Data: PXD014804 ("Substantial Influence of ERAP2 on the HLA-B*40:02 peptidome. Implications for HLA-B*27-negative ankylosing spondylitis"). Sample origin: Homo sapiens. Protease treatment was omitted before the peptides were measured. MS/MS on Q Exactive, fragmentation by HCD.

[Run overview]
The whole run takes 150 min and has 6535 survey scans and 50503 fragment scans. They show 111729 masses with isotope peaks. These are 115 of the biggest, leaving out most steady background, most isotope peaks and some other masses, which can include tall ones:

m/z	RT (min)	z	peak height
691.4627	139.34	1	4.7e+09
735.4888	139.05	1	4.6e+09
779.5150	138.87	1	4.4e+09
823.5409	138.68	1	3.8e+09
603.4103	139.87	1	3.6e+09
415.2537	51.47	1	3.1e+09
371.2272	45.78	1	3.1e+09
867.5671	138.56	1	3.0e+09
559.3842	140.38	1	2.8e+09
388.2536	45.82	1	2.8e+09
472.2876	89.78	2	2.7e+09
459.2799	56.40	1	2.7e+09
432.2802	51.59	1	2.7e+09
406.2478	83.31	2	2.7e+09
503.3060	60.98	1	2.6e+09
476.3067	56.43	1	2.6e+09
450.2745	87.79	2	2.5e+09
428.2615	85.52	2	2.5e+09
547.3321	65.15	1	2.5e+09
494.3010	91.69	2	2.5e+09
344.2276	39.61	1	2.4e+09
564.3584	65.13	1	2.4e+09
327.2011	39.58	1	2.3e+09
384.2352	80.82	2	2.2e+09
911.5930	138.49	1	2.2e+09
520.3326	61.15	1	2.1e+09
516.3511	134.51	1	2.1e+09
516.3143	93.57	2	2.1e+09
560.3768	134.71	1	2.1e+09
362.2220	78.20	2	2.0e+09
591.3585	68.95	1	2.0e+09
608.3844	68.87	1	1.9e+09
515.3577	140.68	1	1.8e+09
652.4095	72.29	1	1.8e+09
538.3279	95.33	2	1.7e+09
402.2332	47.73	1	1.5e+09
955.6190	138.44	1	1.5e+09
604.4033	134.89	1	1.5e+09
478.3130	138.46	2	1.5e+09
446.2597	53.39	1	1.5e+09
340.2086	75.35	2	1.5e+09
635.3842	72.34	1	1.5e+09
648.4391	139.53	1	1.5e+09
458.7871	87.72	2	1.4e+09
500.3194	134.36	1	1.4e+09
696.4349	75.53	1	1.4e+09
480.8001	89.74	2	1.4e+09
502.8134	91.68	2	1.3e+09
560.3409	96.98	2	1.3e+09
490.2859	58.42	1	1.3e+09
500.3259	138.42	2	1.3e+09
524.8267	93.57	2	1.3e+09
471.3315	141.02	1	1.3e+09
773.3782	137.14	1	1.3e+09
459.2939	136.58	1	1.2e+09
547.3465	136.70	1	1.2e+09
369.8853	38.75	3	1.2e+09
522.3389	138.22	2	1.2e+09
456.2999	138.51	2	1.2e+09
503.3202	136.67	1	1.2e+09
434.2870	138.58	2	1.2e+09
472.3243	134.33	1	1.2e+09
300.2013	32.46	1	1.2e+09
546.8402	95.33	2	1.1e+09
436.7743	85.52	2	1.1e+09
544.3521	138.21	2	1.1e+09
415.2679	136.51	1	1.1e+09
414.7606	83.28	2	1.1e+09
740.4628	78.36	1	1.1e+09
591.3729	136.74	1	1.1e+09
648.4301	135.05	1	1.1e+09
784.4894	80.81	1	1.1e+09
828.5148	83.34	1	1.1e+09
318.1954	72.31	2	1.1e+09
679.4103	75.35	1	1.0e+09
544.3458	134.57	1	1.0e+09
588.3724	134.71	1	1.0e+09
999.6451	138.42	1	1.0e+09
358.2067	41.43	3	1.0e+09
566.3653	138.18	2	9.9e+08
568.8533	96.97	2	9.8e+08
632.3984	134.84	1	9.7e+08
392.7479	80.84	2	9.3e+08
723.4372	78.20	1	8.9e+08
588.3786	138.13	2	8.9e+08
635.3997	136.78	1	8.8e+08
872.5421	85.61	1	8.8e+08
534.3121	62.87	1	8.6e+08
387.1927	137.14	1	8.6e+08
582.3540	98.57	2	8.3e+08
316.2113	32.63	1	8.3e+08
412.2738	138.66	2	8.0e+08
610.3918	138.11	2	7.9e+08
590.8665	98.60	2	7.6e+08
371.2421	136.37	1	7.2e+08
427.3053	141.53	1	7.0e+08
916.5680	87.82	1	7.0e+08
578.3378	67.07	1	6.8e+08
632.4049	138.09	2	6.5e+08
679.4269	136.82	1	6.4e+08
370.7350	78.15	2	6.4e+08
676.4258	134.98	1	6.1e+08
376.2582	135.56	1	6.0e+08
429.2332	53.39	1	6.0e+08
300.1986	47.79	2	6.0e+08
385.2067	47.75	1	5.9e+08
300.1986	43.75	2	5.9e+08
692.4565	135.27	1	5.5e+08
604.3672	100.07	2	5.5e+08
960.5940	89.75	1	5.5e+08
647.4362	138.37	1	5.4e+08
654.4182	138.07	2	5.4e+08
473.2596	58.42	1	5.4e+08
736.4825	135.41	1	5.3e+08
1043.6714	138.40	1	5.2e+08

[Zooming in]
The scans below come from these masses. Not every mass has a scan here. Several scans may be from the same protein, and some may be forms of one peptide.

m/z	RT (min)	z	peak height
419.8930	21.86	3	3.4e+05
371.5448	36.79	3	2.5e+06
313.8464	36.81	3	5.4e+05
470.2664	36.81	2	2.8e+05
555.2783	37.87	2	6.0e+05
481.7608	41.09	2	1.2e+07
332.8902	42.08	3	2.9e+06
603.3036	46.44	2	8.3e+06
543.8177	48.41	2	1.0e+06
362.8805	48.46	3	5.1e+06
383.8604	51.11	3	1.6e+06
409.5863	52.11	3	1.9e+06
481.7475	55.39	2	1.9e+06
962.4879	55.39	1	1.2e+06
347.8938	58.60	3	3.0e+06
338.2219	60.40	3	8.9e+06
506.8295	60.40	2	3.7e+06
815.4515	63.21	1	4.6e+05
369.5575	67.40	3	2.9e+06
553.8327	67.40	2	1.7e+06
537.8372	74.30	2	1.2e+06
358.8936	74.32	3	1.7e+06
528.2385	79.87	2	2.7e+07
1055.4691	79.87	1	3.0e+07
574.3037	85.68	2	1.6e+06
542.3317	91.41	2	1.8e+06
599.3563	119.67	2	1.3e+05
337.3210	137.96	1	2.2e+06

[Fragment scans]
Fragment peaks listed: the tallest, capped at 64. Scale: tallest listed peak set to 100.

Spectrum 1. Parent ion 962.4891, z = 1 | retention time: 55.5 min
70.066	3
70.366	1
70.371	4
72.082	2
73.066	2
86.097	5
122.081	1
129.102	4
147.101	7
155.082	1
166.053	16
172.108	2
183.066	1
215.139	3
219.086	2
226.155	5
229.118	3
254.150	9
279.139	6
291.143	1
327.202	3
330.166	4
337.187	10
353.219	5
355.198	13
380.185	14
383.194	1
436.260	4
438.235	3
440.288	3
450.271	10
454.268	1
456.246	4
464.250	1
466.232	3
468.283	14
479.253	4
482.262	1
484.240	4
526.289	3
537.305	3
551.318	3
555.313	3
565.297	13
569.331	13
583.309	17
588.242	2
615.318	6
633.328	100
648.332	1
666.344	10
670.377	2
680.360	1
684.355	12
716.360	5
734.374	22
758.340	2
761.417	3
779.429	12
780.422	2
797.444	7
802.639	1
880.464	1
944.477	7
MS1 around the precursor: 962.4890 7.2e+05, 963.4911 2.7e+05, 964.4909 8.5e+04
Match: VETPGVTIM(ox), probability 99%
From: PAN2-PAN3 deadenylation complex catalytic subunit PAN2 (PAN2, Q504Q3)
Annotation:
70.066	3	immonium P
70.366	1	?
70.371	4	?
72.082	2	immonium V
73.066	2	?
86.097	5	immonium L/I
122.081	1	?
129.102	4	?
147.101	7	?
155.082	1	PG internal
166.053	16	y1
172.108	2	?
183.066	1	?
215.139	3	y2-CH4SO
219.086	2	?
226.155	5	?
229.118	3	b2
254.150	9	PGV internal
279.139	6	y2
291.143	1	?
327.202	3	?
330.166	4	b3
337.187	10	?
353.219	5	?
355.198	13	TPGV internal
380.185	14	y3
383.194	1	?
436.260	4	?
438.235	3	?
440.288	3	?
450.271	10	?
454.268	1	?
456.246	4	a5
464.250	1	?
466.232	3	b5-H2O
468.283	14	PGVTI internal
479.253	4	y4
482.262	1	?
484.240	4	b5
526.289	3	?
537.305	3	?
551.318	3	?
555.313	3	a6
565.297	13	b6-H2O
569.331	13	y6-CH4SO
583.309	17	b6
588.242	2	?
615.318	6	y6-H2O
633.328	100	y6
648.332	1	?
666.344	10	b7-H2O
670.377	2	y7-CH4SO
680.360	1	?
684.355	12	b7
716.360	5	y7-H2O
734.374	22	y7
758.340	2	?
761.417	3	?
779.429	12	b8-H2O
780.422	2	?
797.444	7	b8
802.639	1	?
880.464	1	?
944.477	7	prec-H2O

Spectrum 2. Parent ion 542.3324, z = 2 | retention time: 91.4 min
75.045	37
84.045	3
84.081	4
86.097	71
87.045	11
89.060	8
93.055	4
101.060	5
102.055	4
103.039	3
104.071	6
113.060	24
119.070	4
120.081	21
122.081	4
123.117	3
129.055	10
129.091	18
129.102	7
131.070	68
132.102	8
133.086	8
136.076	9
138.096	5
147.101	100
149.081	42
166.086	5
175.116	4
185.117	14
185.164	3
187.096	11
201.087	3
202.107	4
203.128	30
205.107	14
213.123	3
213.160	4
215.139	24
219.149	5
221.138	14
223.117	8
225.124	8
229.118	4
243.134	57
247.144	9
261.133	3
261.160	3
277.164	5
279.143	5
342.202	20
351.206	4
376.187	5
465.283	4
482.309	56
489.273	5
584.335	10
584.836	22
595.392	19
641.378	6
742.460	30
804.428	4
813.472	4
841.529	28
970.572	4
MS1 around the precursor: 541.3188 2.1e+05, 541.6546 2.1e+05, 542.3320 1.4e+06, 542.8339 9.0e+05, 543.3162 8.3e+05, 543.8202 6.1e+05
Match: IEVFLPPRL, probability 99%
From: NEDD8 ultimate buster 1 (NUB1, Q9Y5A7)
Annotation:
75.045	37	?
84.045	3	immonium E-H2O
84.081	4	?
86.097	71	immonium L/I
87.045	11	?
89.060	8	?
93.055	4	?
101.060	5	?
102.055	4	immonium E
103.039	3	?
104.071	6	?
113.060	24	?
119.070	4	?
120.081	21	immonium F
122.081	4	?
123.117	3	?
129.055	10	?
129.091	18	?
129.102	7	?
131.070	68	?
132.102	8	y1
133.086	8	?
136.076	9	?
138.096	5	?
147.101	100	?
149.081	42	?
166.086	5	?
175.116	4	?
185.117	14	?
185.164	3	?
187.096	11	?
201.087	3	?
202.107	4	?
203.128	30	?
205.107	14	?
213.123	3	?
213.160	4	?
215.139	24	a2
219.149	5	?
221.138	14	?
223.117	8	?
225.124	8	b2-H2O
229.118	4	?
243.134	57	b2
247.144	9	?
261.133	3	?
261.160	3	?
277.164	5	?
279.143	5	?
342.202	20	b3
351.206	4	?
376.187	5	EVF internal
465.283	4	y4-NH3
482.309	56	y4
489.273	5	b4
584.335	10	?
584.836	22	?
595.392	19	y5
641.378	6	?
742.460	30	y6
804.428	4	?
813.472	4	?
841.529	28	y7
970.572	4	y8

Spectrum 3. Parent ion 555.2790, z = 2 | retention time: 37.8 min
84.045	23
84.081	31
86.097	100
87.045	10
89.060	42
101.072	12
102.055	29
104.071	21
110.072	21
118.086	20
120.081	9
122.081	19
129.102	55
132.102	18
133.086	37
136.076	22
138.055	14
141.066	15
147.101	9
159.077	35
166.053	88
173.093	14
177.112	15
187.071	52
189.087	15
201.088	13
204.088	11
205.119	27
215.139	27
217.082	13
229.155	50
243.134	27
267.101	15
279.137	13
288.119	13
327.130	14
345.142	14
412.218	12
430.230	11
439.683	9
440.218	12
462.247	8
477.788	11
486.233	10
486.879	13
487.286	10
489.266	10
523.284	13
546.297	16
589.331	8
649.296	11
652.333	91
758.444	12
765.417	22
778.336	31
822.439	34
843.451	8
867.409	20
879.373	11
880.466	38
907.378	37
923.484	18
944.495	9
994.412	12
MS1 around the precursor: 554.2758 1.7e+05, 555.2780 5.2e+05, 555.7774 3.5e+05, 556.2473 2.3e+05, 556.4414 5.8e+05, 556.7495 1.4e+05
Match: GETGLGKSTLM(ox), probability 50% or GETGIGKSTLM(ox), probability 50%
Leucine and isoleucine cannot be told apart here.
From: Septin-11 (SEPTIN11, Q9NVA2) (or a close relative)
Annotation (top candidate):
84.045	23	immonium E-H2O
84.081	31	immonium K-NH3
86.097	100	immonium L/I
87.045	10	?
89.060	42	?
101.072	12	?
102.055	29	immonium E
104.071	21	?
110.072	21	?
118.086	20	?
120.081	9	?
122.081	19	?
129.102	55	?
132.102	18	?
133.086	37	?
136.076	22	?
138.055	14	?
141.066	15	?
147.101	9	?
159.077	35	a2
166.053	88	y1
173.093	14	?
177.112	15	?
187.071	52	b2
189.087	15	?
201.088	13	?
204.088	11	?
205.119	27	?
215.139	27	y2-CH4SO
217.082	13	?
229.155	50	?
243.134	27	?
267.101	15	?
279.137	13	y2
288.119	13	b3
327.130	14	b4-H2O
345.142	14	b4
412.218	12	?
430.230	11	?
439.683	9	?
440.218	12	b5-H2O
462.247	8	y9++
477.788	11	?
486.233	10	?
486.879	13	?
487.286	10	?
489.266	10	?
523.284	13	?
546.297	16	?
589.331	8	?
649.296	11	?
652.333	91	y6
758.444	12	y8-CH4SO
765.417	22	y7
778.336	31	?
822.439	34	y8
843.451	8	?
867.409	20	?
879.373	11	?
880.466	38	?
907.378	37	?
923.484	18	y9
944.495	9	b10
994.412	12	?

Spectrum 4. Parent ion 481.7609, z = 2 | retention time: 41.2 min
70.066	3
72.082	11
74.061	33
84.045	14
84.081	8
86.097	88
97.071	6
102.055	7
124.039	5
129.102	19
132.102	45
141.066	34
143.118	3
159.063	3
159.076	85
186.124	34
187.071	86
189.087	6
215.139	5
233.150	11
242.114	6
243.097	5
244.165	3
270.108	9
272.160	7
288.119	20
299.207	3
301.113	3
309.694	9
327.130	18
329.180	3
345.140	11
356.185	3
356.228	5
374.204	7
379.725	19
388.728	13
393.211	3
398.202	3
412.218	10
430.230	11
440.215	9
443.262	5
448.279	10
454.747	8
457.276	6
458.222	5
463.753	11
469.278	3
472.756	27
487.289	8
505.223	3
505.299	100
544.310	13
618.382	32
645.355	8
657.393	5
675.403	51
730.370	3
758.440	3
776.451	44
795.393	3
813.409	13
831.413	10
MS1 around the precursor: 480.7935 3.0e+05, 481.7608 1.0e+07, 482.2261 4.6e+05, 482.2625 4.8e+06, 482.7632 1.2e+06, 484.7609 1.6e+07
Match: GETGLGKSTL, probability 50% or GETGIGKSTL, probability 50%
Leucine and isoleucine cannot be told apart here.
From: Septin-11 (SEPTIN11, Q9NVA2) (or a close relative)
Annotation (top candidate):
70.066	3	?
72.082	11	?
74.061	33	immonium T
84.045	14	immonium E-H2O
84.081	8	immonium K-NH3
86.097	88	immonium L/I
97.071	6	?
102.055	7	immonium E
124.039	5	?
129.102	19	?
132.102	45	y1
141.066	34	?
143.118	3	?
159.063	3	?
159.076	85	a2
186.124	34	GK internal
187.071	86	b2
189.087	6	ST internal
215.139	5	y2-H2O
233.150	11	y2
242.114	6	?
243.097	5	?
244.165	3	?
270.108	9	b3-H2O
272.160	7	TGL internal
288.119	20	b3
299.207	3	LGK internal
301.113	3	?
309.694	9	y6++
327.130	18	b4-H2O
329.180	3	TGLG internal
345.140	11	b4
356.185	3	?
356.228	5	GLGK internal
374.204	7	GKST internal
379.725	19	y8-H2O++
388.728	13	y8++
393.211	3	?
398.202	3	?
412.218	10	?
430.230	11	a5
440.215	9	b5-H2O
443.262	5	?
448.279	10	y4
454.747	8	?
457.276	6	?
458.222	5	b5
463.753	11	?
469.278	3	?
472.756	27	prec-H2O++
487.289	8	y5-H2O
505.223	3	?
505.299	100	y5
544.310	13	?
618.382	32	y6
645.355	8	?
657.393	5	y7-H2O
675.403	51	y7
730.370	3	b8
758.440	3	y8-H2O
776.451	44	y8
795.393	3	?
813.409	13	b9-H2O
831.413	10	b9

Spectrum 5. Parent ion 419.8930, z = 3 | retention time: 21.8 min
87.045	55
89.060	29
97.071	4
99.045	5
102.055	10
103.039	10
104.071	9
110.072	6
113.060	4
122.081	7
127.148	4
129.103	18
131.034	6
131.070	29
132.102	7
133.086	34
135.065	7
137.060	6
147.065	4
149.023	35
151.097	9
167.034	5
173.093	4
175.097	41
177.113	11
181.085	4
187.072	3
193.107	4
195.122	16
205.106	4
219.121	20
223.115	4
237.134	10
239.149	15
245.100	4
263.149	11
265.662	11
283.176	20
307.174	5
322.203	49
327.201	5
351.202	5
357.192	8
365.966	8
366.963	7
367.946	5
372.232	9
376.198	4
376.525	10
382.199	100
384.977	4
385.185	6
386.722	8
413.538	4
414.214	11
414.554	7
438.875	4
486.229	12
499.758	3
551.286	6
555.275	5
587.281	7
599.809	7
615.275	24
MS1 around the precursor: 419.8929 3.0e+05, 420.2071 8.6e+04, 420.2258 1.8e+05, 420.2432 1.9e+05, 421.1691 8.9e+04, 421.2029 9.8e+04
Match: REAEEARRQL, probability 99%
From: Rho guanine nucleotide exchange factor 2 (ARHGEF2, Q92974)
Annotation:
87.045	55	?
89.060	29	?
97.071	4	?
99.045	5	?
102.055	10	immonium E
103.039	10	?
104.071	9	?
110.072	6	?
113.060	4	?
122.081	7	?
127.148	4	?
129.103	18	?
131.034	6	?
131.070	29	?
132.102	7	y1
133.086	34	?
135.065	7	b2-NH3++
137.060	6	?
147.065	4	?
149.023	35	?
151.097	9	?
167.034	5	?
173.093	4	?
175.097	41	?
177.113	11	?
181.085	4	?
187.072	3	?
193.107	4	?
195.122	16	?
205.106	4	?
219.121	20	?
223.115	4	?
237.134	10	?
239.149	15	?
245.100	4	?
263.149	11	?
265.662	11	?
283.176	20	?
307.174	5	?
322.203	49	y5++
327.201	5	?
351.202	5	?
357.192	8	b3
365.966	8	?
366.963	7	?
367.946	5	?
372.232	9	?
376.198	4	?
376.525	10	?
382.199	100	?
384.977	4	?
385.185	6	?
386.722	8	y6++
413.538	4	?
414.214	11	prec-NH3+++
414.554	7	?
438.875	4	?
486.229	12	b4
499.758	3	b8++
551.286	6	y9++
555.275	5	b9-NH3++
587.281	7	a5
599.809	7	?
615.275	24	b5

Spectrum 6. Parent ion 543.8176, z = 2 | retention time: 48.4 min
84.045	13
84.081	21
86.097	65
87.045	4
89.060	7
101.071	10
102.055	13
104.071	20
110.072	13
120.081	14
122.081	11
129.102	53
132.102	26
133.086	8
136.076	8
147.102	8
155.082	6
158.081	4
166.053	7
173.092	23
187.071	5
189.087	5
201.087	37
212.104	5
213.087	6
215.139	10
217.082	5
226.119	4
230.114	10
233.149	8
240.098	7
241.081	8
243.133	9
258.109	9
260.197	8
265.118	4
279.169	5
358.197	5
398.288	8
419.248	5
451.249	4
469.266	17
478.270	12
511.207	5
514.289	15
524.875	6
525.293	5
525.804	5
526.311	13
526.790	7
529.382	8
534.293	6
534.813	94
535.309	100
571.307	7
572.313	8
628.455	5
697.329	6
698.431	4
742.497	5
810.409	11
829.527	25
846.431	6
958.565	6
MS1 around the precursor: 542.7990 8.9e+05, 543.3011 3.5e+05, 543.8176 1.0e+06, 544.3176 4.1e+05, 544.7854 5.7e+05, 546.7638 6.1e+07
Match: QESNVRLKL, probability 99%
From: Septin-11 (SEPTIN11, Q9NVA2) (or a close relative)
Annotation:
84.045	13	immonium E-H2O
84.081	21	immonium K-NH3
86.097	65	immonium L/I
87.045	4	?
89.060	7	?
101.071	10	a1
102.055	13	immonium E
104.071	20	?
110.072	13	?
120.081	14	?
122.081	11	?
129.102	53	?
132.102	26	y1
133.086	8	?
136.076	8	?
147.102	8	?
155.082	6	?
158.081	4	?
166.053	7	?
173.092	23	?
187.071	5	?
189.087	5	ES-CO internal
201.087	37	?
212.104	5	?
213.087	6	?
215.139	10	?
217.082	5	ES internal
226.119	4	?
230.114	10	a2
233.149	8	?
240.098	7	b2-H2O
241.081	8	b2-NH3
243.133	9	?
258.109	9	b2
260.197	8	y2
265.118	4	?
279.169	5	?
358.197	5	?
398.288	8	RLK internal
419.248	5	?
451.249	4	?
469.266	17	b8-H2O++
478.270	12	b8++
511.207	5	?
514.289	15	?
524.875	6	?
525.293	5	?
525.804	5	?
526.311	13	?
526.790	7	?
529.382	8	y4
534.293	6	?
534.813	94	prec-H2O++
535.309	100	prec-NH3++
571.307	7	?
572.313	8	?
628.455	5	y5
697.329	6	b6-NH3
698.431	4	?
742.497	5	y6
810.409	11	b7-NH3
829.527	25	y7
846.431	6	?
958.565	6	y8

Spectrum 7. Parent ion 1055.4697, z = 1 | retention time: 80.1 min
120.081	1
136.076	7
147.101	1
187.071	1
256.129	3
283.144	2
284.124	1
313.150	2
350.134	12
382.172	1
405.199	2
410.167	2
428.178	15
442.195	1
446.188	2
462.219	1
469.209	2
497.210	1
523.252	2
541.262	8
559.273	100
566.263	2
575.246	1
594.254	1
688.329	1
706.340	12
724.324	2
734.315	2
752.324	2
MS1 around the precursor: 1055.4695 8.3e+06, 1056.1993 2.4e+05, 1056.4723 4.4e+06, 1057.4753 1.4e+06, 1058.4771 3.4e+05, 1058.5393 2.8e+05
Match: GEYFPGTGDL, probability 99%
From: Histone deacetylase 2 (HDAC2, Q92769) (or a close relative)
Annotation:
120.081	1	immonium F
136.076	7	immonium Y
147.101	1	?
187.071	1	b2
256.129	3	PGT internal
283.144	2	?
284.124	1	?
313.150	2	PGTG internal
350.134	12	b3
382.172	1	?
405.199	2	y4
410.167	2	?
428.178	15	PGTGD internal
442.195	1	?
446.188	2	?
462.219	1	y5
469.209	2	?
497.210	1	?
523.252	2	?
541.262	8	y6-H2O
559.273	100	y6
566.263	2	a5
575.246	1	?
594.254	1	b5
688.329	1	y7-H2O
706.340	12	y7
724.324	2	?
734.315	2	b7-H2O
752.324	2	b7

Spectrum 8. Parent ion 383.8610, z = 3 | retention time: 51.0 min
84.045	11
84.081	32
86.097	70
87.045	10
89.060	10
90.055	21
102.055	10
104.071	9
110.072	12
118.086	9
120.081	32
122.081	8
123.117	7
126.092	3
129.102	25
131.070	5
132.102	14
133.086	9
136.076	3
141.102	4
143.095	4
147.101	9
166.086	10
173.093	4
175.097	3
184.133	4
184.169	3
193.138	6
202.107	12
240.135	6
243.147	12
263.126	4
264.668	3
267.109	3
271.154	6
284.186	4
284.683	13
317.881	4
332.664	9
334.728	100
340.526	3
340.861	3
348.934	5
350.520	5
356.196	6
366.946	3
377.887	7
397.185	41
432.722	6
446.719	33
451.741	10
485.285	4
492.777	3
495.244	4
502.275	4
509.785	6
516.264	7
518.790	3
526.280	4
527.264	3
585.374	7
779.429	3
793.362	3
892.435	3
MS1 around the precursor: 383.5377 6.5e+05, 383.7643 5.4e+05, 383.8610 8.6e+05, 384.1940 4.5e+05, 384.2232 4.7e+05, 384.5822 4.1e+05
Match: HEFLHEVPAA, probability 99%
From: Vacuolar protein sorting-associated protein 16 homolog (VPS16, Q9H269)
Annotation:
84.045	11	immonium E-H2O
84.081	32	?
86.097	70	immonium L/I
87.045	10	?
89.060	10	?
90.055	21	y1
102.055	10	immonium E
104.071	9	?
110.072	12	immonium H
118.086	9	?
120.081	32	immonium F
122.081	8	?
123.117	7	?
126.092	3	?
129.102	25	?
131.070	5	?
132.102	14	?
133.086	9	?
136.076	3	?
141.102	4	?
143.095	4	?
147.101	9	?
166.086	10	?
173.093	4	?
175.097	3	?
184.133	4	?
184.169	3	?
193.138	6	?
202.107	12	?
240.135	6	y3-H2O
243.147	12	?
263.126	4	?
264.668	3	?
267.109	3	b2
271.154	6	?
284.186	4	?
284.683	13	?
317.881	4	?
332.664	9	b5++
334.728	100	?
340.526	3	?
340.861	3	?
348.934	5	?
350.520	5	?
356.196	6	?
366.946	3	?
377.887	7	?
397.185	41	b6++
432.722	6	?
446.719	33	b7++
451.741	10	?
485.285	4	?
492.777	3	?
495.244	4	b8++
502.275	4	?
509.785	6	?
516.264	7	?
518.790	3	?
526.280	4	?
527.264	3	b4
585.374	7	?
779.429	3	?
793.362	3	b6
892.435	3	b7

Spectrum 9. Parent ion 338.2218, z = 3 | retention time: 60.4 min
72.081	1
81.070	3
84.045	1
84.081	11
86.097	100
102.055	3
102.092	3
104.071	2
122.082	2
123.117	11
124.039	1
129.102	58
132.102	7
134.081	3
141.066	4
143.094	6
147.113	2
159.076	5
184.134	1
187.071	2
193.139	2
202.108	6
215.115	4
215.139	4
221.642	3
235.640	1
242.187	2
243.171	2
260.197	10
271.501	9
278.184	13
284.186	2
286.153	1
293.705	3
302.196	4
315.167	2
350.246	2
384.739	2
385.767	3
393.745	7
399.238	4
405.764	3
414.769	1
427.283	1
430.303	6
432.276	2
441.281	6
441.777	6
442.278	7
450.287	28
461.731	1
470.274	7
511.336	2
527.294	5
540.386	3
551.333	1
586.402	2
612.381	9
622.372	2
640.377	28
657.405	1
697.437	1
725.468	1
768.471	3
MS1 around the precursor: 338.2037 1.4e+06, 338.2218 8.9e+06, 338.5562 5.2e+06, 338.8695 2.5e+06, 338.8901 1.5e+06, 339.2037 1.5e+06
Match: IERAIGLKL, probability 99%
From: Endothelial differentiation-related factor 1 (EDF1, O60869)
Annotation:
72.081	1	?
81.070	3	?
84.045	1	immonium E-H2O
84.081	11	immonium K-NH3
86.097	100	immonium L/I
102.055	3	immonium E
102.092	3	?
104.071	2	?
122.082	2	?
123.117	11	?
124.039	1	?
129.102	58	?
132.102	7	y1
134.081	3	?
141.066	4	?
143.094	6	?
147.113	2	?
159.076	5	?
184.134	1	?
187.071	2	?
193.139	2	?
202.108	6	?
215.115	4	?
215.139	4	a2
221.642	3	?
235.640	1	b4++
242.187	2	y2-H2O
243.171	2	y2-NH3
260.197	10	y2
271.501	9	?
278.184	13	?
284.186	2	?
286.153	1	ER internal
293.705	3	?
302.196	4	?
315.167	2	?
350.246	2	?
384.739	2	?
385.767	3	y7++
393.745	7	?
399.238	4	b3
405.764	3	?
414.769	1	?
427.283	1	?
430.303	6	y4
432.276	2	b8-H2O++
441.281	6	b8++
441.777	6	y8-NH3++
442.278	7	a4
450.287	28	y8++
461.731	1	?
470.274	7	b4
511.336	2	?
527.294	5	?
540.386	3	?
551.333	1	?
586.402	2	?
612.381	9	a6
622.372	2	b6-H2O
640.377	28	b6
657.405	1	?
697.437	1	?
725.468	1	?
768.471	3	?

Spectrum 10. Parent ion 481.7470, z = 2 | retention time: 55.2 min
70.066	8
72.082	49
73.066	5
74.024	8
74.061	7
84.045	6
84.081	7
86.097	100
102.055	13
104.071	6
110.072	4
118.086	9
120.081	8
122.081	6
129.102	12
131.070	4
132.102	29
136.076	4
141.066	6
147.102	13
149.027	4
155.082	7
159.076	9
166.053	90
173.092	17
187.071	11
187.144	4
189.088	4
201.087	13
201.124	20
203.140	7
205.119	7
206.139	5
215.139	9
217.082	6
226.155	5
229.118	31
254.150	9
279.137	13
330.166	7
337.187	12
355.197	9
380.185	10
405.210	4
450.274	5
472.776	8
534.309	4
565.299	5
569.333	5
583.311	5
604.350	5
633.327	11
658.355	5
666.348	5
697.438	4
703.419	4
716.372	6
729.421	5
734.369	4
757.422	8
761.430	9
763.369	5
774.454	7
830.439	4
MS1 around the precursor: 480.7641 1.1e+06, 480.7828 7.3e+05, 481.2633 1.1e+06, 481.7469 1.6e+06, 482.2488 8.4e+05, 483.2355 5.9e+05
Same neutral mass as scan 1, in a different charge state and at about the same time. The peaks in common include that scan's b2, b3, b6, y1, y2, y3, y6 and y7.
Match: VETPGVTIM(ox), probability 99%
From: PAN2-PAN3 deadenylation complex catalytic subunit PAN2 (PAN2, Q504Q3)
Annotation:
70.066	8	immonium P
72.082	49	immonium V
73.066	5	?
74.024	8	?
74.061	7	immonium T
84.045	6	immonium E-H2O
84.081	7	?
86.097	100	immonium L/I
102.055	13	immonium E
104.071	6	?
110.072	4	?
118.086	9	?
120.081	8	?
122.081	6	?
129.102	12	?
131.070	4	?
132.102	29	?
136.076	4	?
141.066	6	?
147.102	13	?
149.027	4	?
155.082	7	PG internal
159.076	9	?
166.053	90	y1
173.092	17	?
187.071	11	?
187.144	4	?
189.088	4	?
201.087	13	?
201.124	20	a2
203.140	7	?
205.119	7	?
206.139	5	?
215.139	9	y2-CH4SO
217.082	6	?
226.155	5	?
229.118	31	b2
254.150	9	PGV internal
279.137	13	y2
330.166	7	b3
337.187	12	?
355.197	9	TPGV internal
380.185	10	y3
405.210	4	?
450.274	5	?
472.776	8	?
534.309	4	?
565.299	5	b6-H2O
569.333	5	y6-CH4SO
583.311	5	b6
604.350	5	?
633.327	11	y6
658.355	5	?
666.348	5	b7-H2O
697.438	4	?
703.419	4	?
716.372	6	?
729.421	5	?
734.369	4	y7
757.422	8	?
761.430	9	?
763.369	5	?
774.454	7	?
830.439	4	?

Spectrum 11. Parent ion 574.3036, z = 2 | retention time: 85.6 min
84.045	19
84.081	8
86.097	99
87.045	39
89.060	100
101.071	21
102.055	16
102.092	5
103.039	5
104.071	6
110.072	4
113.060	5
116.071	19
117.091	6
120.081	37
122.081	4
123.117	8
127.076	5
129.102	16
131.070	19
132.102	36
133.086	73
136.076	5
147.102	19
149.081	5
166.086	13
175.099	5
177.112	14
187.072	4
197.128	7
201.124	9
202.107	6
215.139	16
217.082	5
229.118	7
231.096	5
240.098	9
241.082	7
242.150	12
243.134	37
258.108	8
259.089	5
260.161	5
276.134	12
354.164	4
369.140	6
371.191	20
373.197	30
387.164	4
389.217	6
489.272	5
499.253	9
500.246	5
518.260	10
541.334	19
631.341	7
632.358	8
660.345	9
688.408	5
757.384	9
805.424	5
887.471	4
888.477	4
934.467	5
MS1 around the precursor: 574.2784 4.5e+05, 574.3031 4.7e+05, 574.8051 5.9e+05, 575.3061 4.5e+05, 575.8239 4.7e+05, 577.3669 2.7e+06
Match: LEQFLQQEL, probability 98%
From: DNA-directed RNA polymerases I, II, and III subunit RPABC1 (POLR2E, P19388)
Annotation:
84.045	19	immonium E-H2O
84.081	8	?
86.097	99	immonium L/I
87.045	39	?
89.060	100	?
101.071	21	immonium Q
102.055	16	immonium E
102.092	5	?
103.039	5	?
104.071	6	?
110.072	4	?
113.060	5	?
116.071	19	?
117.091	6	?
120.081	37	immonium F
122.081	4	?
123.117	8	?
127.076	5	?
129.102	16	?
131.070	19	?
132.102	36	y1
133.086	73	?
136.076	5	?
147.102	19	?
149.081	5	?
166.086	13	?
175.099	5	?
177.112	14	?
187.072	4	?
197.128	7	?
201.124	9	?
202.107	6	?
215.139	16	a2
217.082	5	?
229.118	7	?
231.096	5	?
240.098	9	?
241.082	7	?
242.150	12	?
243.134	37	b2
258.108	8	?
259.089	5	?
260.161	5	?
276.134	12	?
354.164	4	b3-NH3
369.140	6	?
371.191	20	b3
373.197	30	?
387.164	4	?
389.217	6	QFL internal
489.272	5	?
499.253	9	y4-H2O
500.246	5	b4-H2O
518.260	10	b4
541.334	19	?
631.341	7	b5
632.358	8	?
660.345	9	?
688.408	5	?
757.384	9	?
805.424	5	?
887.471	4	b7
888.477	4	b7 isotope
934.467	5	?

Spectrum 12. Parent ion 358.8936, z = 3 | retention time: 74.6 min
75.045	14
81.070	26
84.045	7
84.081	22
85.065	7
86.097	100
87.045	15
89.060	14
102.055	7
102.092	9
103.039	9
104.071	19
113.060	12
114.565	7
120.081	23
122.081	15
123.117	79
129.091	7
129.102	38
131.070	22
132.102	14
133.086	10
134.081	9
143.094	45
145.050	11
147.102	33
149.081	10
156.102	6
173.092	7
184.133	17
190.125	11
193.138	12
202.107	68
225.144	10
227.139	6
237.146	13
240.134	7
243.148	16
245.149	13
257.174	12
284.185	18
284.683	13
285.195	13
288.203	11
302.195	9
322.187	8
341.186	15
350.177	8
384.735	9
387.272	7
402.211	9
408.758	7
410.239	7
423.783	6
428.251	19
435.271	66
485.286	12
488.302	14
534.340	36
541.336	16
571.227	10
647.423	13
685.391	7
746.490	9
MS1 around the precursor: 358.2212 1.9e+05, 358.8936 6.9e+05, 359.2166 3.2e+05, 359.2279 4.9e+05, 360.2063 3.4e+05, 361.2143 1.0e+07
Match: AEKVLVLRF, probability 99%
From: Thioredoxin-like protein 4B (TXNL4B, Q9NX01)
Annotation:
75.045	14	?
81.070	26	?
84.045	7	immonium E-H2O
84.081	22	immonium K-NH3
85.065	7	?
86.097	100	immonium L/I
87.045	15	?
89.060	14	?
102.055	7	immonium E
102.092	9	?
103.039	9	?
104.071	19	?
113.060	12	?
114.565	7	?
120.081	23	immonium F
122.081	15	?
123.117	79	?
129.091	7	?
129.102	38	?
131.070	22	?
132.102	14	?
133.086	10	?
134.081	9	?
143.094	45	?
145.050	11	?
147.102	33	?
149.081	10	?
156.102	6	?
173.092	7	a2
184.133	17	?
190.125	11	?
193.138	12	?
202.107	68	?
225.144	10	?
227.139	6	?
237.146	13	?
240.134	7	?
243.148	16	?
245.149	13	?
257.174	12	?
284.185	18	?
284.683	13	?
285.195	13	?
288.203	11	?
302.195	9	?
322.187	8	y2
341.186	15	?
350.177	8	?
384.735	9	?
387.272	7	?
402.211	9	?
408.758	7	?
410.239	7	b4-H2O
423.783	6	?
428.251	19	b4
435.271	66	y3
485.286	12	?
488.302	14	?
534.340	36	y4
541.336	16	b5
571.227	10	?
647.423	13	y5
685.391	7	?
746.490	9	y6

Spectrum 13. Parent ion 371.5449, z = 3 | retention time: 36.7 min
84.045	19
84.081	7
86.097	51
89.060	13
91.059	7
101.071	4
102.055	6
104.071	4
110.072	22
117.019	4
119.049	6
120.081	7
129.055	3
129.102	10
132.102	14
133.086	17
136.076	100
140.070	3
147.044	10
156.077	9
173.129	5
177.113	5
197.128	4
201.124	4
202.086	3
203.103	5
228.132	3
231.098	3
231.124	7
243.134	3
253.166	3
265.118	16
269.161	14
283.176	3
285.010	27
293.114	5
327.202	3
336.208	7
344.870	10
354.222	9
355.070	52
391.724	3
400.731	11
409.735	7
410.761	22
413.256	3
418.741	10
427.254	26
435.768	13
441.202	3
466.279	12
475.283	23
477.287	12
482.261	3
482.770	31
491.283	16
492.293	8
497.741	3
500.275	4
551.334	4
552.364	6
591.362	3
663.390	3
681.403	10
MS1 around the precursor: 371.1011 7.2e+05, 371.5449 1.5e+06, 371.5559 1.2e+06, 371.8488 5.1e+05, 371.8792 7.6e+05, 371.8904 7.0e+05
Match: YEIRPGKHL, probability 99%
From: Heterogeneous nuclear ribonucleoprotein R (HNRNPR, O43390)
Annotation:
84.045	19	immonium E-H2O
84.081	7	immonium K-NH3
86.097	51	immonium L/I
89.060	13	?
91.059	7	?
101.071	4	?
102.055	6	immonium E
104.071	4	?
110.072	22	immonium H
117.019	4	?
119.049	6	?
120.081	7	?
129.055	3	?
129.102	10	?
132.102	14	y1
133.086	17	?
136.076	100	immonium Y
140.070	3	?
147.044	10	?
156.077	9	?
173.129	5	?
177.113	5	?
197.128	4	?
201.124	4	?
202.086	3	?
203.103	5	?
228.132	3	?
231.098	3	?
231.124	7	?
243.134	3	?
253.166	3	?
265.118	16	a2
269.161	14	y2
283.176	3	PGK internal
285.010	27	?
293.114	5	b2
327.202	3	?
336.208	7	?
344.870	10	?
354.222	9	y6++
355.070	52	?
391.724	3	?
400.731	11	?
409.735	7	?
410.761	22	y7++
413.256	3	?
418.741	10	?
427.254	26	?
435.768	13	?
441.202	3	?
466.279	12	y8-H2O++
475.283	23	y8++
477.287	12	?
482.261	3	b8-H2O++
482.770	31	?
491.283	16	?
492.293	8	?
497.741	3	?
500.275	4	?
551.334	4	y5
552.364	6	?
591.362	3	?
663.390	3	?
681.403	10	?

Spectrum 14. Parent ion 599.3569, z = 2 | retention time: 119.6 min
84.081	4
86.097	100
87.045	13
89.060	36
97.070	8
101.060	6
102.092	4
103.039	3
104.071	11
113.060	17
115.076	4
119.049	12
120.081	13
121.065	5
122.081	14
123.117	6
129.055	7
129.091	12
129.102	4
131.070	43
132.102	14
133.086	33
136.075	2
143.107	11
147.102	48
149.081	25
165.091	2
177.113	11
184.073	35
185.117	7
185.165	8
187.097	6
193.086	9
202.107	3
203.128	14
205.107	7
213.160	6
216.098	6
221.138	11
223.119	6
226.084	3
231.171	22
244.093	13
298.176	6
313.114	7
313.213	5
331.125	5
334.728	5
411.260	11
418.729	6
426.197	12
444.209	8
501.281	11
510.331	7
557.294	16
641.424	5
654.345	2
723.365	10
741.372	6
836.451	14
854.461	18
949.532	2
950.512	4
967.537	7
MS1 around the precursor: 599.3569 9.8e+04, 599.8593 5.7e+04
Match: NESLLPSILVL, probability 99%
From: Coatomer subunit gamma-2 (COPG2, Q9UBF2)
Annotation:
84.081	4	?
86.097	100	immonium L/I
87.045	13	?
89.060	36	?
97.070	8	?
101.060	6	?
102.092	4	?
103.039	3	?
104.071	11	?
113.060	17	?
115.076	4	?
119.049	12	?
120.081	13	?
121.065	5	?
122.081	14	?
123.117	6	?
129.055	7	?
129.091	12	?
129.102	4	?
131.070	43	?
132.102	14	y1
133.086	33	?
136.075	2	?
143.107	11	?
147.102	48	?
149.081	25	?
165.091	2	?
177.113	11	?
184.073	35	?
185.117	7	?
185.165	8	?
187.097	6	?
193.086	9	?
202.107	3	?
203.128	14	?
205.107	7	?
213.160	6	y2-H2O
216.098	6	a2
221.138	11	?
223.119	6	?
226.084	3	b2-H2O
231.171	22	y2
244.093	13	b2
298.176	6	LPS internal
313.114	7	b3-H2O
313.213	5	?
331.125	5	b3
334.728	5	?
411.260	11	SLLP internal
418.729	6	?
426.197	12	b4-H2O
444.209	8	b4
501.281	11	?
510.331	7	PSILV internal
557.294	16	b5
641.424	5	y6
654.345	2	b6
723.365	10	b7-H2O
741.372	6	b7
836.451	14	b8-H2O
854.461	18	b8
949.532	2	b9-H2O
950.512	4	b9-NH3
967.537	7	?

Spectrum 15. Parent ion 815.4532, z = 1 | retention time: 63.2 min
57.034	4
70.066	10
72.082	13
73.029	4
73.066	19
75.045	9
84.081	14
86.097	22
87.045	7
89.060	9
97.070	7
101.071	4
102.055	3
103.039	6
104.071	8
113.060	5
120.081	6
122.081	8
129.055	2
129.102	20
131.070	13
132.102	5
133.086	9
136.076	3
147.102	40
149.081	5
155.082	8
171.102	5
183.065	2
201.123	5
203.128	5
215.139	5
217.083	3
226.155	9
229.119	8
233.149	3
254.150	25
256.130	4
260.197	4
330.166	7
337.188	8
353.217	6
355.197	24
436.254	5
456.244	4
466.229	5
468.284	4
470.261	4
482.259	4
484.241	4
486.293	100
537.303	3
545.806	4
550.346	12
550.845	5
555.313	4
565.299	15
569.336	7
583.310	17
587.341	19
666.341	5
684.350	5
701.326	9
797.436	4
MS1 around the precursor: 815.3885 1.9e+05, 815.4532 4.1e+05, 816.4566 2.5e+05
Compared with scan 10, this peptide measures about 147.03 Da lighter. The peaks in common include that scan's b2, b3 and b6. Shifted by that mass: scan 10's y2 to 132.102 (y1 here), y3 to 233.149 (y2 here), y6 to 486.293 (y5 here), y7 to 587.341 (y6 here).
Match: VETPGVTI, probability 98%
From: PAN2-PAN3 deadenylation complex catalytic subunit PAN2 (PAN2, Q504Q3)
Annotation:
57.034	4	?
70.066	10	immonium P
72.082	13	immonium V
73.029	4	?
73.066	19	?
75.045	9	?
84.081	14	?
86.097	22	immonium L/I
87.045	7	?
89.060	9	?
97.070	7	?
101.071	4	?
102.055	3	immonium E
103.039	6	?
104.071	8	?
113.060	5	?
120.081	6	?
122.081	8	?
129.055	2	?
129.102	20	?
131.070	13	?
132.102	5	y1
133.086	9	?
136.076	3	?
147.102	40	?
149.081	5	?
155.082	8	PG internal
171.102	5	?
183.065	2	?
201.123	5	a2
203.128	5	?
215.139	5	y2-H2O
217.083	3	?
226.155	9	?
229.119	8	b2
233.149	3	y2
254.150	25	PGV internal
256.130	4	TPG internal
260.197	4	?
330.166	7	b3
337.188	8	?
353.217	6	?
355.197	24	TPGV internal
436.254	5	?
456.244	4	a5
466.229	5	b5-H2O
468.284	4	y5-H2O
470.261	4	?
482.259	4	?
484.241	4	b5
486.293	100	y5
537.303	3	?
545.806	4	?
550.346	12	?
550.845	5	?
555.313	4	a6
565.299	15	b6-H2O
569.336	7	y6-H2O
583.310	17	b6
587.341	19	y6
666.341	5	b7-H2O
684.350	5	b7
701.326	9	?
797.436	4	prec-H2O

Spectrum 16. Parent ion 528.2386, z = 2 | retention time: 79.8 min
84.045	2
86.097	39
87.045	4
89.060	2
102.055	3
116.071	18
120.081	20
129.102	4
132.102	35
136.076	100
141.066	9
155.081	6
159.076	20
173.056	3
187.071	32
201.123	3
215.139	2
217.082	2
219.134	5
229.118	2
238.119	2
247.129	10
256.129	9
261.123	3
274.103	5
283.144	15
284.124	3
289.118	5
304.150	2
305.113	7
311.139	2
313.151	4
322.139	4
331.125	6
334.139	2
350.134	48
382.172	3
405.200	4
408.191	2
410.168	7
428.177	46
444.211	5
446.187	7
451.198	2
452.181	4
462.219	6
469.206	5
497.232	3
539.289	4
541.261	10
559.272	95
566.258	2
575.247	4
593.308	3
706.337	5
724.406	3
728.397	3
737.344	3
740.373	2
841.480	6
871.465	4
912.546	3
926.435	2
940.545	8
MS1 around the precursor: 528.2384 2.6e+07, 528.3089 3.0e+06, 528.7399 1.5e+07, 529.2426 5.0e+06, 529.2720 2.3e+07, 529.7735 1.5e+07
Same neutral mass as scan 7, at another charge and at about the same time. Shared peaks include that scan's b2, b3, y4, y5, y6 and y7.
Match: GEYFPGTGDL, probability 99%
From: Histone deacetylase 2 (HDAC2, Q92769) (or a close relative)
Annotation:
84.045	2	immonium E-H2O
86.097	39	immonium L/I
87.045	4	?
89.060	2	?
102.055	3	immonium E
116.071	18	?
120.081	20	immonium F
129.102	4	?
132.102	35	y1
136.076	100	immonium Y
141.066	9	?
155.081	6	PG internal
159.076	20	a2
173.056	3	GD internal
187.071	32	b2
201.123	3	?
215.139	2	?
217.082	2	?
219.134	5	?
229.118	2	y2-H2O
238.119	2	PGT-H2O internal
247.129	10	y2
256.129	9	PGT internal
261.123	3	?
274.103	5	TGD internal
283.144	15	YF-CO internal
284.124	3	?
289.118	5	?
304.150	2	y3
305.113	7	?
311.139	2	YF internal
313.151	4	PGTG internal
322.139	4	a3
331.125	6	GTGD internal
334.139	2	?
350.134	48	b3
382.172	3	?
405.200	4	y4
408.191	2	YFP internal
410.168	7	?
428.177	46	PGTGD internal
444.211	5	y5-H2O
446.187	7	?
451.198	2	?
452.181	4	?
462.219	6	y5
469.206	5	?
497.232	3	?
539.289	4	?
541.261	10	y6-H2O
559.272	95	y6
566.258	2	?
575.247	4	?
593.308	3	?
706.337	5	y7
724.406	3	?
728.397	3	?
737.344	3	?
740.373	2	?
841.480	6	?
871.465	4	?
912.546	3	?
926.435	2	?
940.545	8	?

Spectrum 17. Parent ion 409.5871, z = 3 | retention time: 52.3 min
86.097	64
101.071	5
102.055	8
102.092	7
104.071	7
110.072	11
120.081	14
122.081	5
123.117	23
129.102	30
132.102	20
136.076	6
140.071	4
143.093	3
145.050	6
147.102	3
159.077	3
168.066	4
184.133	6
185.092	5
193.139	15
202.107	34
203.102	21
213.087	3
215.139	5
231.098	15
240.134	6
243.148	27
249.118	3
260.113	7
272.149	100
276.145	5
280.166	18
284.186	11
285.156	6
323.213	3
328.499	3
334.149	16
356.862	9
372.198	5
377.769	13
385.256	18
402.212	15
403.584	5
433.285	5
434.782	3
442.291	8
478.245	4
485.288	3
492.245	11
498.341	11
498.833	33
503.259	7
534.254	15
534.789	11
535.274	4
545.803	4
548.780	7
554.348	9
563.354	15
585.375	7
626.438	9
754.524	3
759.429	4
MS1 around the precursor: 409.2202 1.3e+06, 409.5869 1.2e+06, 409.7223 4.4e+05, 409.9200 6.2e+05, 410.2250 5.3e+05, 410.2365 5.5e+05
Match: TEIEKKLPRL, probability 99%
From: Telomere-associated protein RIF1 (RIF1, Q5UIP0)
Annotation:
86.097	64	immonium L/I
101.071	5	?
102.055	8	immonium E
102.092	7	?
104.071	7	?
110.072	11	?
120.081	14	?
122.081	5	?
123.117	23	?
129.102	30	?
132.102	20	y1
136.076	6	?
140.071	4	?
143.093	3	?
145.050	6	?
147.102	3	?
159.077	3	?
168.066	4	?
184.133	6	?
185.092	5	?
193.139	15	?
202.107	34	?
203.102	21	a2
213.087	3	b2-H2O
215.139	5	?
231.098	15	b2
240.134	6	?
243.148	27	?
249.118	3	?
260.113	7	?
272.149	100	?
276.145	5	?
280.166	18	?
284.186	11	?
285.156	6	?
323.213	3	?
328.499	3	?
334.149	16	?
356.862	9	?
372.198	5	?
377.769	13	y6++
385.256	18	y3
402.212	15	?
403.584	5	prec-H2O+++
433.285	5	y7-H2O++
434.782	3	?
442.291	8	y7++
478.245	4	?
485.288	3	?
492.245	11	?
498.341	11	y4
498.833	33	y8++
503.259	7	?
534.254	15	?
534.789	11	?
535.274	4	?
545.803	4	?
548.780	7	?
554.348	9	y9-H2O++
563.354	15	y9++
585.375	7	?
626.438	9	y5
754.524	3	y6
759.429	4	?

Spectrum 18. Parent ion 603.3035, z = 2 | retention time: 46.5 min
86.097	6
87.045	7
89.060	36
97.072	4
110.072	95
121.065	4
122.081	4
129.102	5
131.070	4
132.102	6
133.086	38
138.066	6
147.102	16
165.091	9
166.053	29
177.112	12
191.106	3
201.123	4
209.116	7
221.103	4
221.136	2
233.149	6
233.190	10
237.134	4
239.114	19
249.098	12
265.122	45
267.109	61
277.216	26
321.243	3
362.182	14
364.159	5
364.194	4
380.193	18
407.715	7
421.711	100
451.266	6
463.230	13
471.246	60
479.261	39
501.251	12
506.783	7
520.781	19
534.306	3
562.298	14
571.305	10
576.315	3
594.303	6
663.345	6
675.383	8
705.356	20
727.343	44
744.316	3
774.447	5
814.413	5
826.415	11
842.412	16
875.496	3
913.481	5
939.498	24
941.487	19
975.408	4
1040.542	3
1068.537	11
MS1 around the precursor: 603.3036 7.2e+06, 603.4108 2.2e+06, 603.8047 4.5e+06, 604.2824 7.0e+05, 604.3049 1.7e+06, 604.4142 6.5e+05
Match: HELVPEHVVM(ox), probability 99%
From: DNA-directed RNA polymerases I, II, and III subunit RPABC1 (POLR2E, P19388)
Annotation:
86.097	6	immonium L/I
87.045	7	?
89.060	36	?
97.072	4	?
110.072	95	immonium H
121.065	4	?
122.081	4	?
129.102	5	?
131.070	4	?
132.102	6	?
133.086	38	?
138.066	6	?
147.102	16	?
165.091	9	?
166.053	29	y1
177.112	12	?
191.106	3	?
201.123	4	y2-CH4SO
209.116	7	?
221.103	4	?
221.136	2	?
233.149	6	?
233.190	10	?
237.134	4	HV internal
239.114	19	a2
249.098	12	b2-H2O
265.122	45	y2
267.109	61	b2
277.216	26	?
321.243	3	?
362.182	14	b3-H2O
364.159	5	PEH internal
364.194	4	y3
380.193	18	b3
407.715	7	?
421.711	100	b7++
451.266	6	a4
463.230	13	VPEH internal
471.246	60	b8++
479.261	39	b4
501.251	12	y4
506.783	7	?
520.781	19	b9++
534.306	3	?
562.298	14	PEHVV internal
571.305	10	prec-CH4SO++
576.315	3	b5
594.303	6	prec-H2O++
663.345	6	y6-CH4SO
675.383	8	?
705.356	20	b6
727.343	44	y6
744.316	3	?
774.447	5	?
814.413	5	?
826.415	11	y7
842.412	16	b7
875.496	3	y8-CH4SO
913.481	5	?
939.498	24	y8
941.487	19	b8
975.408	4	?
1040.542	3	b9
1068.537	11	y9

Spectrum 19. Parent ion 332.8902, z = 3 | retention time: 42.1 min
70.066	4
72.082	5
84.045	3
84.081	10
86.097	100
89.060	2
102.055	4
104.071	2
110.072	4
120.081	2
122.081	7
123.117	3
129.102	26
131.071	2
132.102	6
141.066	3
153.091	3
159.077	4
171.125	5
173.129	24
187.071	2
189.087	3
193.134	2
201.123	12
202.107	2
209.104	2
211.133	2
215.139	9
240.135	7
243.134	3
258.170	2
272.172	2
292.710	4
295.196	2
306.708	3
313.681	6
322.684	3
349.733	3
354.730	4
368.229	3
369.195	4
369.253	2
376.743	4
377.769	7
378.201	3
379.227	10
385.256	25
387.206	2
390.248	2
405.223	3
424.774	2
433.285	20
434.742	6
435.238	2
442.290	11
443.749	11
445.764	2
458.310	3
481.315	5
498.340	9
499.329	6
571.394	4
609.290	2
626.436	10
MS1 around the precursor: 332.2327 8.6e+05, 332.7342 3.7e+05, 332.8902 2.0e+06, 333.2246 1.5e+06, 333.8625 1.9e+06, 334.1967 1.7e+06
Relative to scan 17, the neutral mass is about 230.09 Da lighter. Recurring here: that scan's y1, y3, y4, y5, y6++ and y7++.
Match: IEKKLPRL, probability 99%
From: Telomere-associated protein RIF1 (RIF1, Q5UIP0)
Annotation:
70.066	4	immonium P
72.082	5	?
84.045	3	immonium E-H2O
84.081	10	immonium K-NH3
86.097	100	immonium L/I
89.060	2	?
102.055	4	immonium E
104.071	2	?
110.072	4	?
120.081	2	?
122.081	7	?
123.117	3	?
129.102	26	?
131.071	2	?
132.102	6	y1
141.066	3	?
153.091	3	?
159.077	4	?
171.125	5	?
173.129	24	?
187.071	2	?
189.087	3	?
193.134	2	y3++
201.123	12	?
202.107	2	?
209.104	2	?
211.133	2	?
215.139	9	a2
240.135	7	?
243.134	3	b2
258.170	2	?
272.172	2	?
292.710	4	?
295.196	2	y7+++
306.708	3	b5++
313.681	6	?
322.684	3	?
349.733	3	?
354.730	4	?
368.229	3	y3-NH3
369.195	4	?
369.253	2	y6-NH3++
376.743	4	?
377.769	7	y6++
378.201	3	?
379.227	10	?
385.256	25	y3
387.206	2	?
390.248	2	?
405.223	3	?
424.774	2	b7-NH3++
433.285	20	b7++
434.742	6	?
435.238	2	?
442.290	11	y7++
443.749	11	?
445.764	2	?
458.310	3	?
481.315	5	b4-H2O
498.340	9	y4
499.329	6	b4
571.394	4	?
609.290	2	?
626.436	10	y5

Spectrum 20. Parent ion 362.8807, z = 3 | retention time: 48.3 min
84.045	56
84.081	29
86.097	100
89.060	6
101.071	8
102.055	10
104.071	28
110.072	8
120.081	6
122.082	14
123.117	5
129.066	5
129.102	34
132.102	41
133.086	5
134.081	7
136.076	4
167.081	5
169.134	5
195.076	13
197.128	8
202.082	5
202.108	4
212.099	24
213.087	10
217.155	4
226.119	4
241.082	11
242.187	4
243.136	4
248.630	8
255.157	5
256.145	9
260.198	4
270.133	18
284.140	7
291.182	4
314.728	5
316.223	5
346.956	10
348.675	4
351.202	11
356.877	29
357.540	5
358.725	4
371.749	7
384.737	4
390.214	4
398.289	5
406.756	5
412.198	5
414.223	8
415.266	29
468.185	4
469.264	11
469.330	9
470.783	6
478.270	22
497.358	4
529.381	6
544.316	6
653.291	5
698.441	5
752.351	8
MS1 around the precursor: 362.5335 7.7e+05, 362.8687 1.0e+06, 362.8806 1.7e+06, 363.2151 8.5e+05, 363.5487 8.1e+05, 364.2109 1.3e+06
The same neutral mass as scan 6, at another charge and at about the same time. Shared peaks include scan 6's b8++, y1, y2 and y4.
Match: QESNVRLKL, probability 99%
From: Septin-11 (SEPTIN11, Q9NVA2) (or a close relative)
Annotation:
84.045	56	immonium E-H2O
84.081	29	immonium K-NH3
86.097	100	immonium L/I
89.060	6	?
101.071	8	a1
102.055	10	immonium E
104.071	28	?
110.072	8	?
120.081	6	?
122.082	14	?
123.117	5	?
129.066	5	?
129.102	34	?
132.102	41	y1
133.086	5	?
134.081	7	?
136.076	4	?
167.081	5	?
169.134	5	?
195.076	13	?
197.128	8	?
202.082	5	?
202.108	4	?
212.099	24	?
213.087	10	?
217.155	4	?
226.119	4	?
241.082	11	b2-NH3
242.187	4	y2-H2O
243.136	4	?
248.630	8	?
255.157	5	?
256.145	9	?
260.198	4	y2
270.133	18	?
284.140	7	?
291.182	4	?
314.728	5	y5++
316.223	5	?
346.956	10	?
348.675	4	b6-H2O++
351.202	11	?
356.877	29	prec-H2O+++
357.540	5	?
358.725	4	?
371.749	7	y6++
384.737	4	?
390.214	4	?
398.289	5	RLK internal
406.756	5	y7-NH3++
412.198	5	?
414.223	8	b7++
415.266	29	y7++
468.185	4	?
469.264	11	b8-H2O++
469.330	9	?
470.783	6	y8-H2O++
478.270	22	b8++
497.358	4	VRLK internal
529.381	6	y4
544.316	6	?
653.291	5	?
698.441	5	?
752.351	8	?

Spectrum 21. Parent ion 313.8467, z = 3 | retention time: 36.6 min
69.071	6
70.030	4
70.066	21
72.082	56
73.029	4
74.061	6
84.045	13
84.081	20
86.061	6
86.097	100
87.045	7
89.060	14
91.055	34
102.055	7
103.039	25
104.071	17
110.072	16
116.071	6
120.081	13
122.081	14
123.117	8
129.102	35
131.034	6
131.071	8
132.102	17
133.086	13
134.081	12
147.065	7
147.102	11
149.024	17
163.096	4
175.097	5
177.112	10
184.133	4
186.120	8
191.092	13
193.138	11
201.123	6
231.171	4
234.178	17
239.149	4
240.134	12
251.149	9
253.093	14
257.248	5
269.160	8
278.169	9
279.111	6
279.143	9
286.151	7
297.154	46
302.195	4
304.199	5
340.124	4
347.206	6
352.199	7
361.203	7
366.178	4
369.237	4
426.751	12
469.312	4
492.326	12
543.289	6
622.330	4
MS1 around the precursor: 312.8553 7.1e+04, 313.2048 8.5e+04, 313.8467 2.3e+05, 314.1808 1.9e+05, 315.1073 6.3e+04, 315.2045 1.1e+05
Match: SDHIQKVL, probability 95%
From: Coatomer subunit gamma-2 (COPG2, Q9UBF2)
Annotation:
69.071	6	?
70.030	4	?
70.066	21	?
72.082	56	immonium V
73.029	4	?
74.061	6	?
84.045	13	immonium Q-NH3
84.081	20	immonium K-NH3
86.061	6	?
86.097	100	immonium L/I
87.045	7	?
89.060	14	?
91.055	34	?
102.055	7	?
103.039	25	?
104.071	17	?
110.072	16	immonium H
116.071	6	?
120.081	13	?
122.081	14	?
123.117	8	?
129.102	35	?
131.034	6	?
131.071	8	?
132.102	17	y1
133.086	13	?
134.081	12	?
147.065	7	?
147.102	11	?
149.024	17	?
163.096	4	?
175.097	5	?
177.112	10	?
184.133	4	?
186.120	8	?
191.092	13	?
193.138	11	?
201.123	6	?
231.171	4	y2
234.178	17	?
239.149	4	?
240.134	12	?
251.149	9	?
253.093	14	?
257.248	5	?
269.160	8	?
278.169	9	?
279.111	6	?
279.143	9	?
286.151	7	?
297.154	46	?
302.195	4	?
304.199	5	?
340.124	4	b3
347.206	6	?
352.199	7	?
361.203	7	?
366.178	4	DHI internal
369.237	4	y6++
426.751	12	y7++
469.312	4	y4-H2O
492.326	12	?
543.289	6	?
622.330	4	?

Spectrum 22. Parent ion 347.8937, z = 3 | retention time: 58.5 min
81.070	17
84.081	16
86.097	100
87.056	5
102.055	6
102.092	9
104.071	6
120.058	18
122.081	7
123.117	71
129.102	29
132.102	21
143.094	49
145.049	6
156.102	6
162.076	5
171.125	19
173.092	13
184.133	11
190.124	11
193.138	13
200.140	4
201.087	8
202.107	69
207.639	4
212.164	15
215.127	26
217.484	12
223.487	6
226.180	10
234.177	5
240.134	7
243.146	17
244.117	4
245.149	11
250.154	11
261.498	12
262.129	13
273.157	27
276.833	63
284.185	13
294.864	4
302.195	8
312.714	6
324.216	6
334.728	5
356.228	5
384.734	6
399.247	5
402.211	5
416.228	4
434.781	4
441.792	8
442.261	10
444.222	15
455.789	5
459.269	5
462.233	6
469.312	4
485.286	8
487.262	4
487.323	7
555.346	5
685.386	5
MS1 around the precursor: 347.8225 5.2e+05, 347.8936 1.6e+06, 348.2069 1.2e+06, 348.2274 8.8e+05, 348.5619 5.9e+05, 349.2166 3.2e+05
Match: AEKIIKNLI, probability 85% or AEKLLKNLI, probability 15%
Leucine and isoleucine cannot be told apart here.
From: Tumor necrosis factor alpha-induced protein 8 (TNFAIP8, O95379) (or a close relative)
Annotation (top candidate):
81.070	17	?
84.081	16	immonium K-NH3
86.097	100	immonium L/I
87.056	5	immonium N
102.055	6	immonium E
102.092	9	?
104.071	6	?
120.058	18	?
122.081	7	?
123.117	71	?
129.102	29	?
132.102	21	y1
143.094	49	?
145.049	6	?
156.102	6	?
162.076	5	?
171.125	19	?
173.092	13	a2
184.133	11	?
190.124	11	?
193.138	13	?
200.140	4	?
201.087	8	b2
202.107	69	?
207.639	4	?
212.164	15	?
215.127	26	?
217.484	12	?
223.487	6	?
226.180	10	?
234.177	5	?
240.134	7	?
243.146	17	?
244.117	4	?
245.149	11	?
250.154	11	?
261.498	12	?
262.129	13	?
273.157	27	?
276.833	63	?
284.185	13	?
294.864	4	?
302.195	8	?
312.714	6	?
324.216	6	y8+++
334.728	5	?
356.228	5	?
384.734	6	?
399.247	5	b7++
402.211	5	?
416.228	4	?
434.781	4	?
441.792	8	?
442.261	10	b4
444.222	15	?
455.789	5	b8++
459.269	5	?
462.233	6	?
469.312	4	y4-H2O
485.286	8	?
487.262	4	?
487.323	7	y4
555.346	5	b5
685.386	5	?

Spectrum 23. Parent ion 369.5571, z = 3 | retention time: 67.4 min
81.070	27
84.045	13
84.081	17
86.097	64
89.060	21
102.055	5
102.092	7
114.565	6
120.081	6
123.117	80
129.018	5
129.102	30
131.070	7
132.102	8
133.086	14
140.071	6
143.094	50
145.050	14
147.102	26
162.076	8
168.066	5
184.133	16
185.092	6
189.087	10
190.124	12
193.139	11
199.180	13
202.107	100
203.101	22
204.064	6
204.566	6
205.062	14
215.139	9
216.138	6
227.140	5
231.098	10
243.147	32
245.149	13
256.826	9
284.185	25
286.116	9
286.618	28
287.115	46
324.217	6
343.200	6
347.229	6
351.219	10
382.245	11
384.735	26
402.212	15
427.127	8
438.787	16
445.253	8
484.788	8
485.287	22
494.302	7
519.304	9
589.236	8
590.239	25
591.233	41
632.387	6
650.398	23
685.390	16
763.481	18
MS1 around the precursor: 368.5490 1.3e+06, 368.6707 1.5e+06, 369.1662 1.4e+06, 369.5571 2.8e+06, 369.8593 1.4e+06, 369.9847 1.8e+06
Match: TELLARYKL, probability 99%
From: DNA-directed RNA polymerases I, II, and III subunit RPABC1 (POLR2E, P19388)
Annotation:
81.070	27	?
84.045	13	immonium E-H2O
84.081	17	immonium K-NH3
86.097	64	immonium L/I
89.060	21	?
102.055	5	immonium E
102.092	7	?
114.565	6	?
120.081	6	?
123.117	80	?
129.018	5	?
129.102	30	?
131.070	7	?
132.102	8	y1
133.086	14	?
140.071	6	?
143.094	50	?
145.050	14	?
147.102	26	?
162.076	8	?
168.066	5	?
184.133	16	?
185.092	6	?
189.087	10	?
190.124	12	?
193.139	11	?
199.180	13	?
202.107	100	?
203.101	22	a2
204.064	6	?
204.566	6	?
205.062	14	?
215.139	9	?
216.138	6	?
227.140	5	?
231.098	10	b2
243.147	32	?
245.149	13	?
256.826	9	?
284.185	25	?
286.116	9	?
286.618	28	?
287.115	46	?
324.217	6	?
343.200	6	?
347.229	6	?
351.219	10	?
382.245	11	y6++
384.735	26	?
402.212	15	?
427.127	8	?
438.787	16	y7++
445.253	8	?
484.788	8	?
485.287	22	?
494.302	7	y8-H2O++
519.304	9	?
589.236	8	?
590.239	25	?
591.233	41	?
632.387	6	?
650.398	23	y5
685.390	16	?
763.481	18	y6

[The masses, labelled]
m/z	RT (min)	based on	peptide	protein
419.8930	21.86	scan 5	REAEEARRQL	ARHGEF2
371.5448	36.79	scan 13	YEIRPGKHL	HNRNPR
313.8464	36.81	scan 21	SDHIQKVL	COPG2
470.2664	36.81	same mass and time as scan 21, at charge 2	SDHIQKVL	COPG2
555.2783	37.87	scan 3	GETGLGKSTLM(ox) (I or L uncertain)	SEPTIN11 (or a close relative)
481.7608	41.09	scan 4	GETGLGKSTL (I or L uncertain)	SEPTIN11 (or a close relative)
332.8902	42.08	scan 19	IEKKLPRL	RIF1
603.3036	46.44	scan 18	HELVPEHVVM(ox)	POLR2E
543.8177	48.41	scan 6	QESNVRLKL	SEPTIN11 (or a close relative)
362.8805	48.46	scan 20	QESNVRLKL	SEPTIN11 (or a close relative)
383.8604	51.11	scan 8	HEFLHEVPAA	VPS16
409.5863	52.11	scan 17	TEIEKKLPRL	RIF1
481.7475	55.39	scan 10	VETPGVTIM(ox)	PAN2
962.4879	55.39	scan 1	VETPGVTIM(ox)	PAN2
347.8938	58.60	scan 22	AEKIIKNLI	TNFAIP8 (or a close relative)
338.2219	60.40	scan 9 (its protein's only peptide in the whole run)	IERAIGLKL	EDF1 (rests on one peptide)
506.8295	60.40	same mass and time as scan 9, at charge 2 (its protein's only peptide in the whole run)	IERAIGLKL	EDF1 (rests on one peptide)
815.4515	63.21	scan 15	VETPGVTI	PAN2
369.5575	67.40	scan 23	TELLARYKL	POLR2E
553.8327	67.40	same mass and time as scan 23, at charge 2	TELLARYKL	POLR2E
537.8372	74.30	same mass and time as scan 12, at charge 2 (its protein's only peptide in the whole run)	AEKVLVLRF	TXNL4B (rests on one peptide)
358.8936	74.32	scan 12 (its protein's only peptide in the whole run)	AEKVLVLRF	TXNL4B (rests on one peptide)
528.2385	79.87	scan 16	GEYFPGTGDL	HDAC2 (or a close relative)
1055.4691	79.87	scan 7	GEYFPGTGDL	HDAC2 (or a close relative)
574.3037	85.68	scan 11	LEQFLQQEL	POLR2E
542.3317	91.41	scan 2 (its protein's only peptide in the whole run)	IEVFLPPRL	NUB1 (rests on one peptide)
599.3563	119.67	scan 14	NESLLPSILVL	COPG2
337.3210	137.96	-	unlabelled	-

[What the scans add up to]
- Scans 1, 10 and 15: 2 peptides of PAN2-PAN3 deadenylation complex catalytic subunit PAN2 (PAN2, Q504Q3). These scans cover residues 194-202 of its 1202 residues.
- Scans 3, 4, 6 and 20: 3 peptides of Septin-11 (SEPTIN11, Q9NVA2). These scans cover residues 48-58 and 88-96 of its 429 residues. Each could also come from a close relative.
- Scans 11, 18 and 23: 3 peptides of DNA-directed RNA polymerases I, II, and III subunit RPABC1 (POLR2E, P19388). These scans cover residues 127-135, 142-151 and 157-165 of its 210 residues.
- Scans 14 and 21: 2 peptides of Coatomer subunit gamma-2 (COPG2, Q9UBF2). These scans cover residues 502-512 and 758-765 of its 871 residues.
- Scans 17 and 19: 2 peptides of Telomere-associated protein RIF1 (RIF1, Q5UIP0). These scans cover residues 47-56 of its 2472 residues.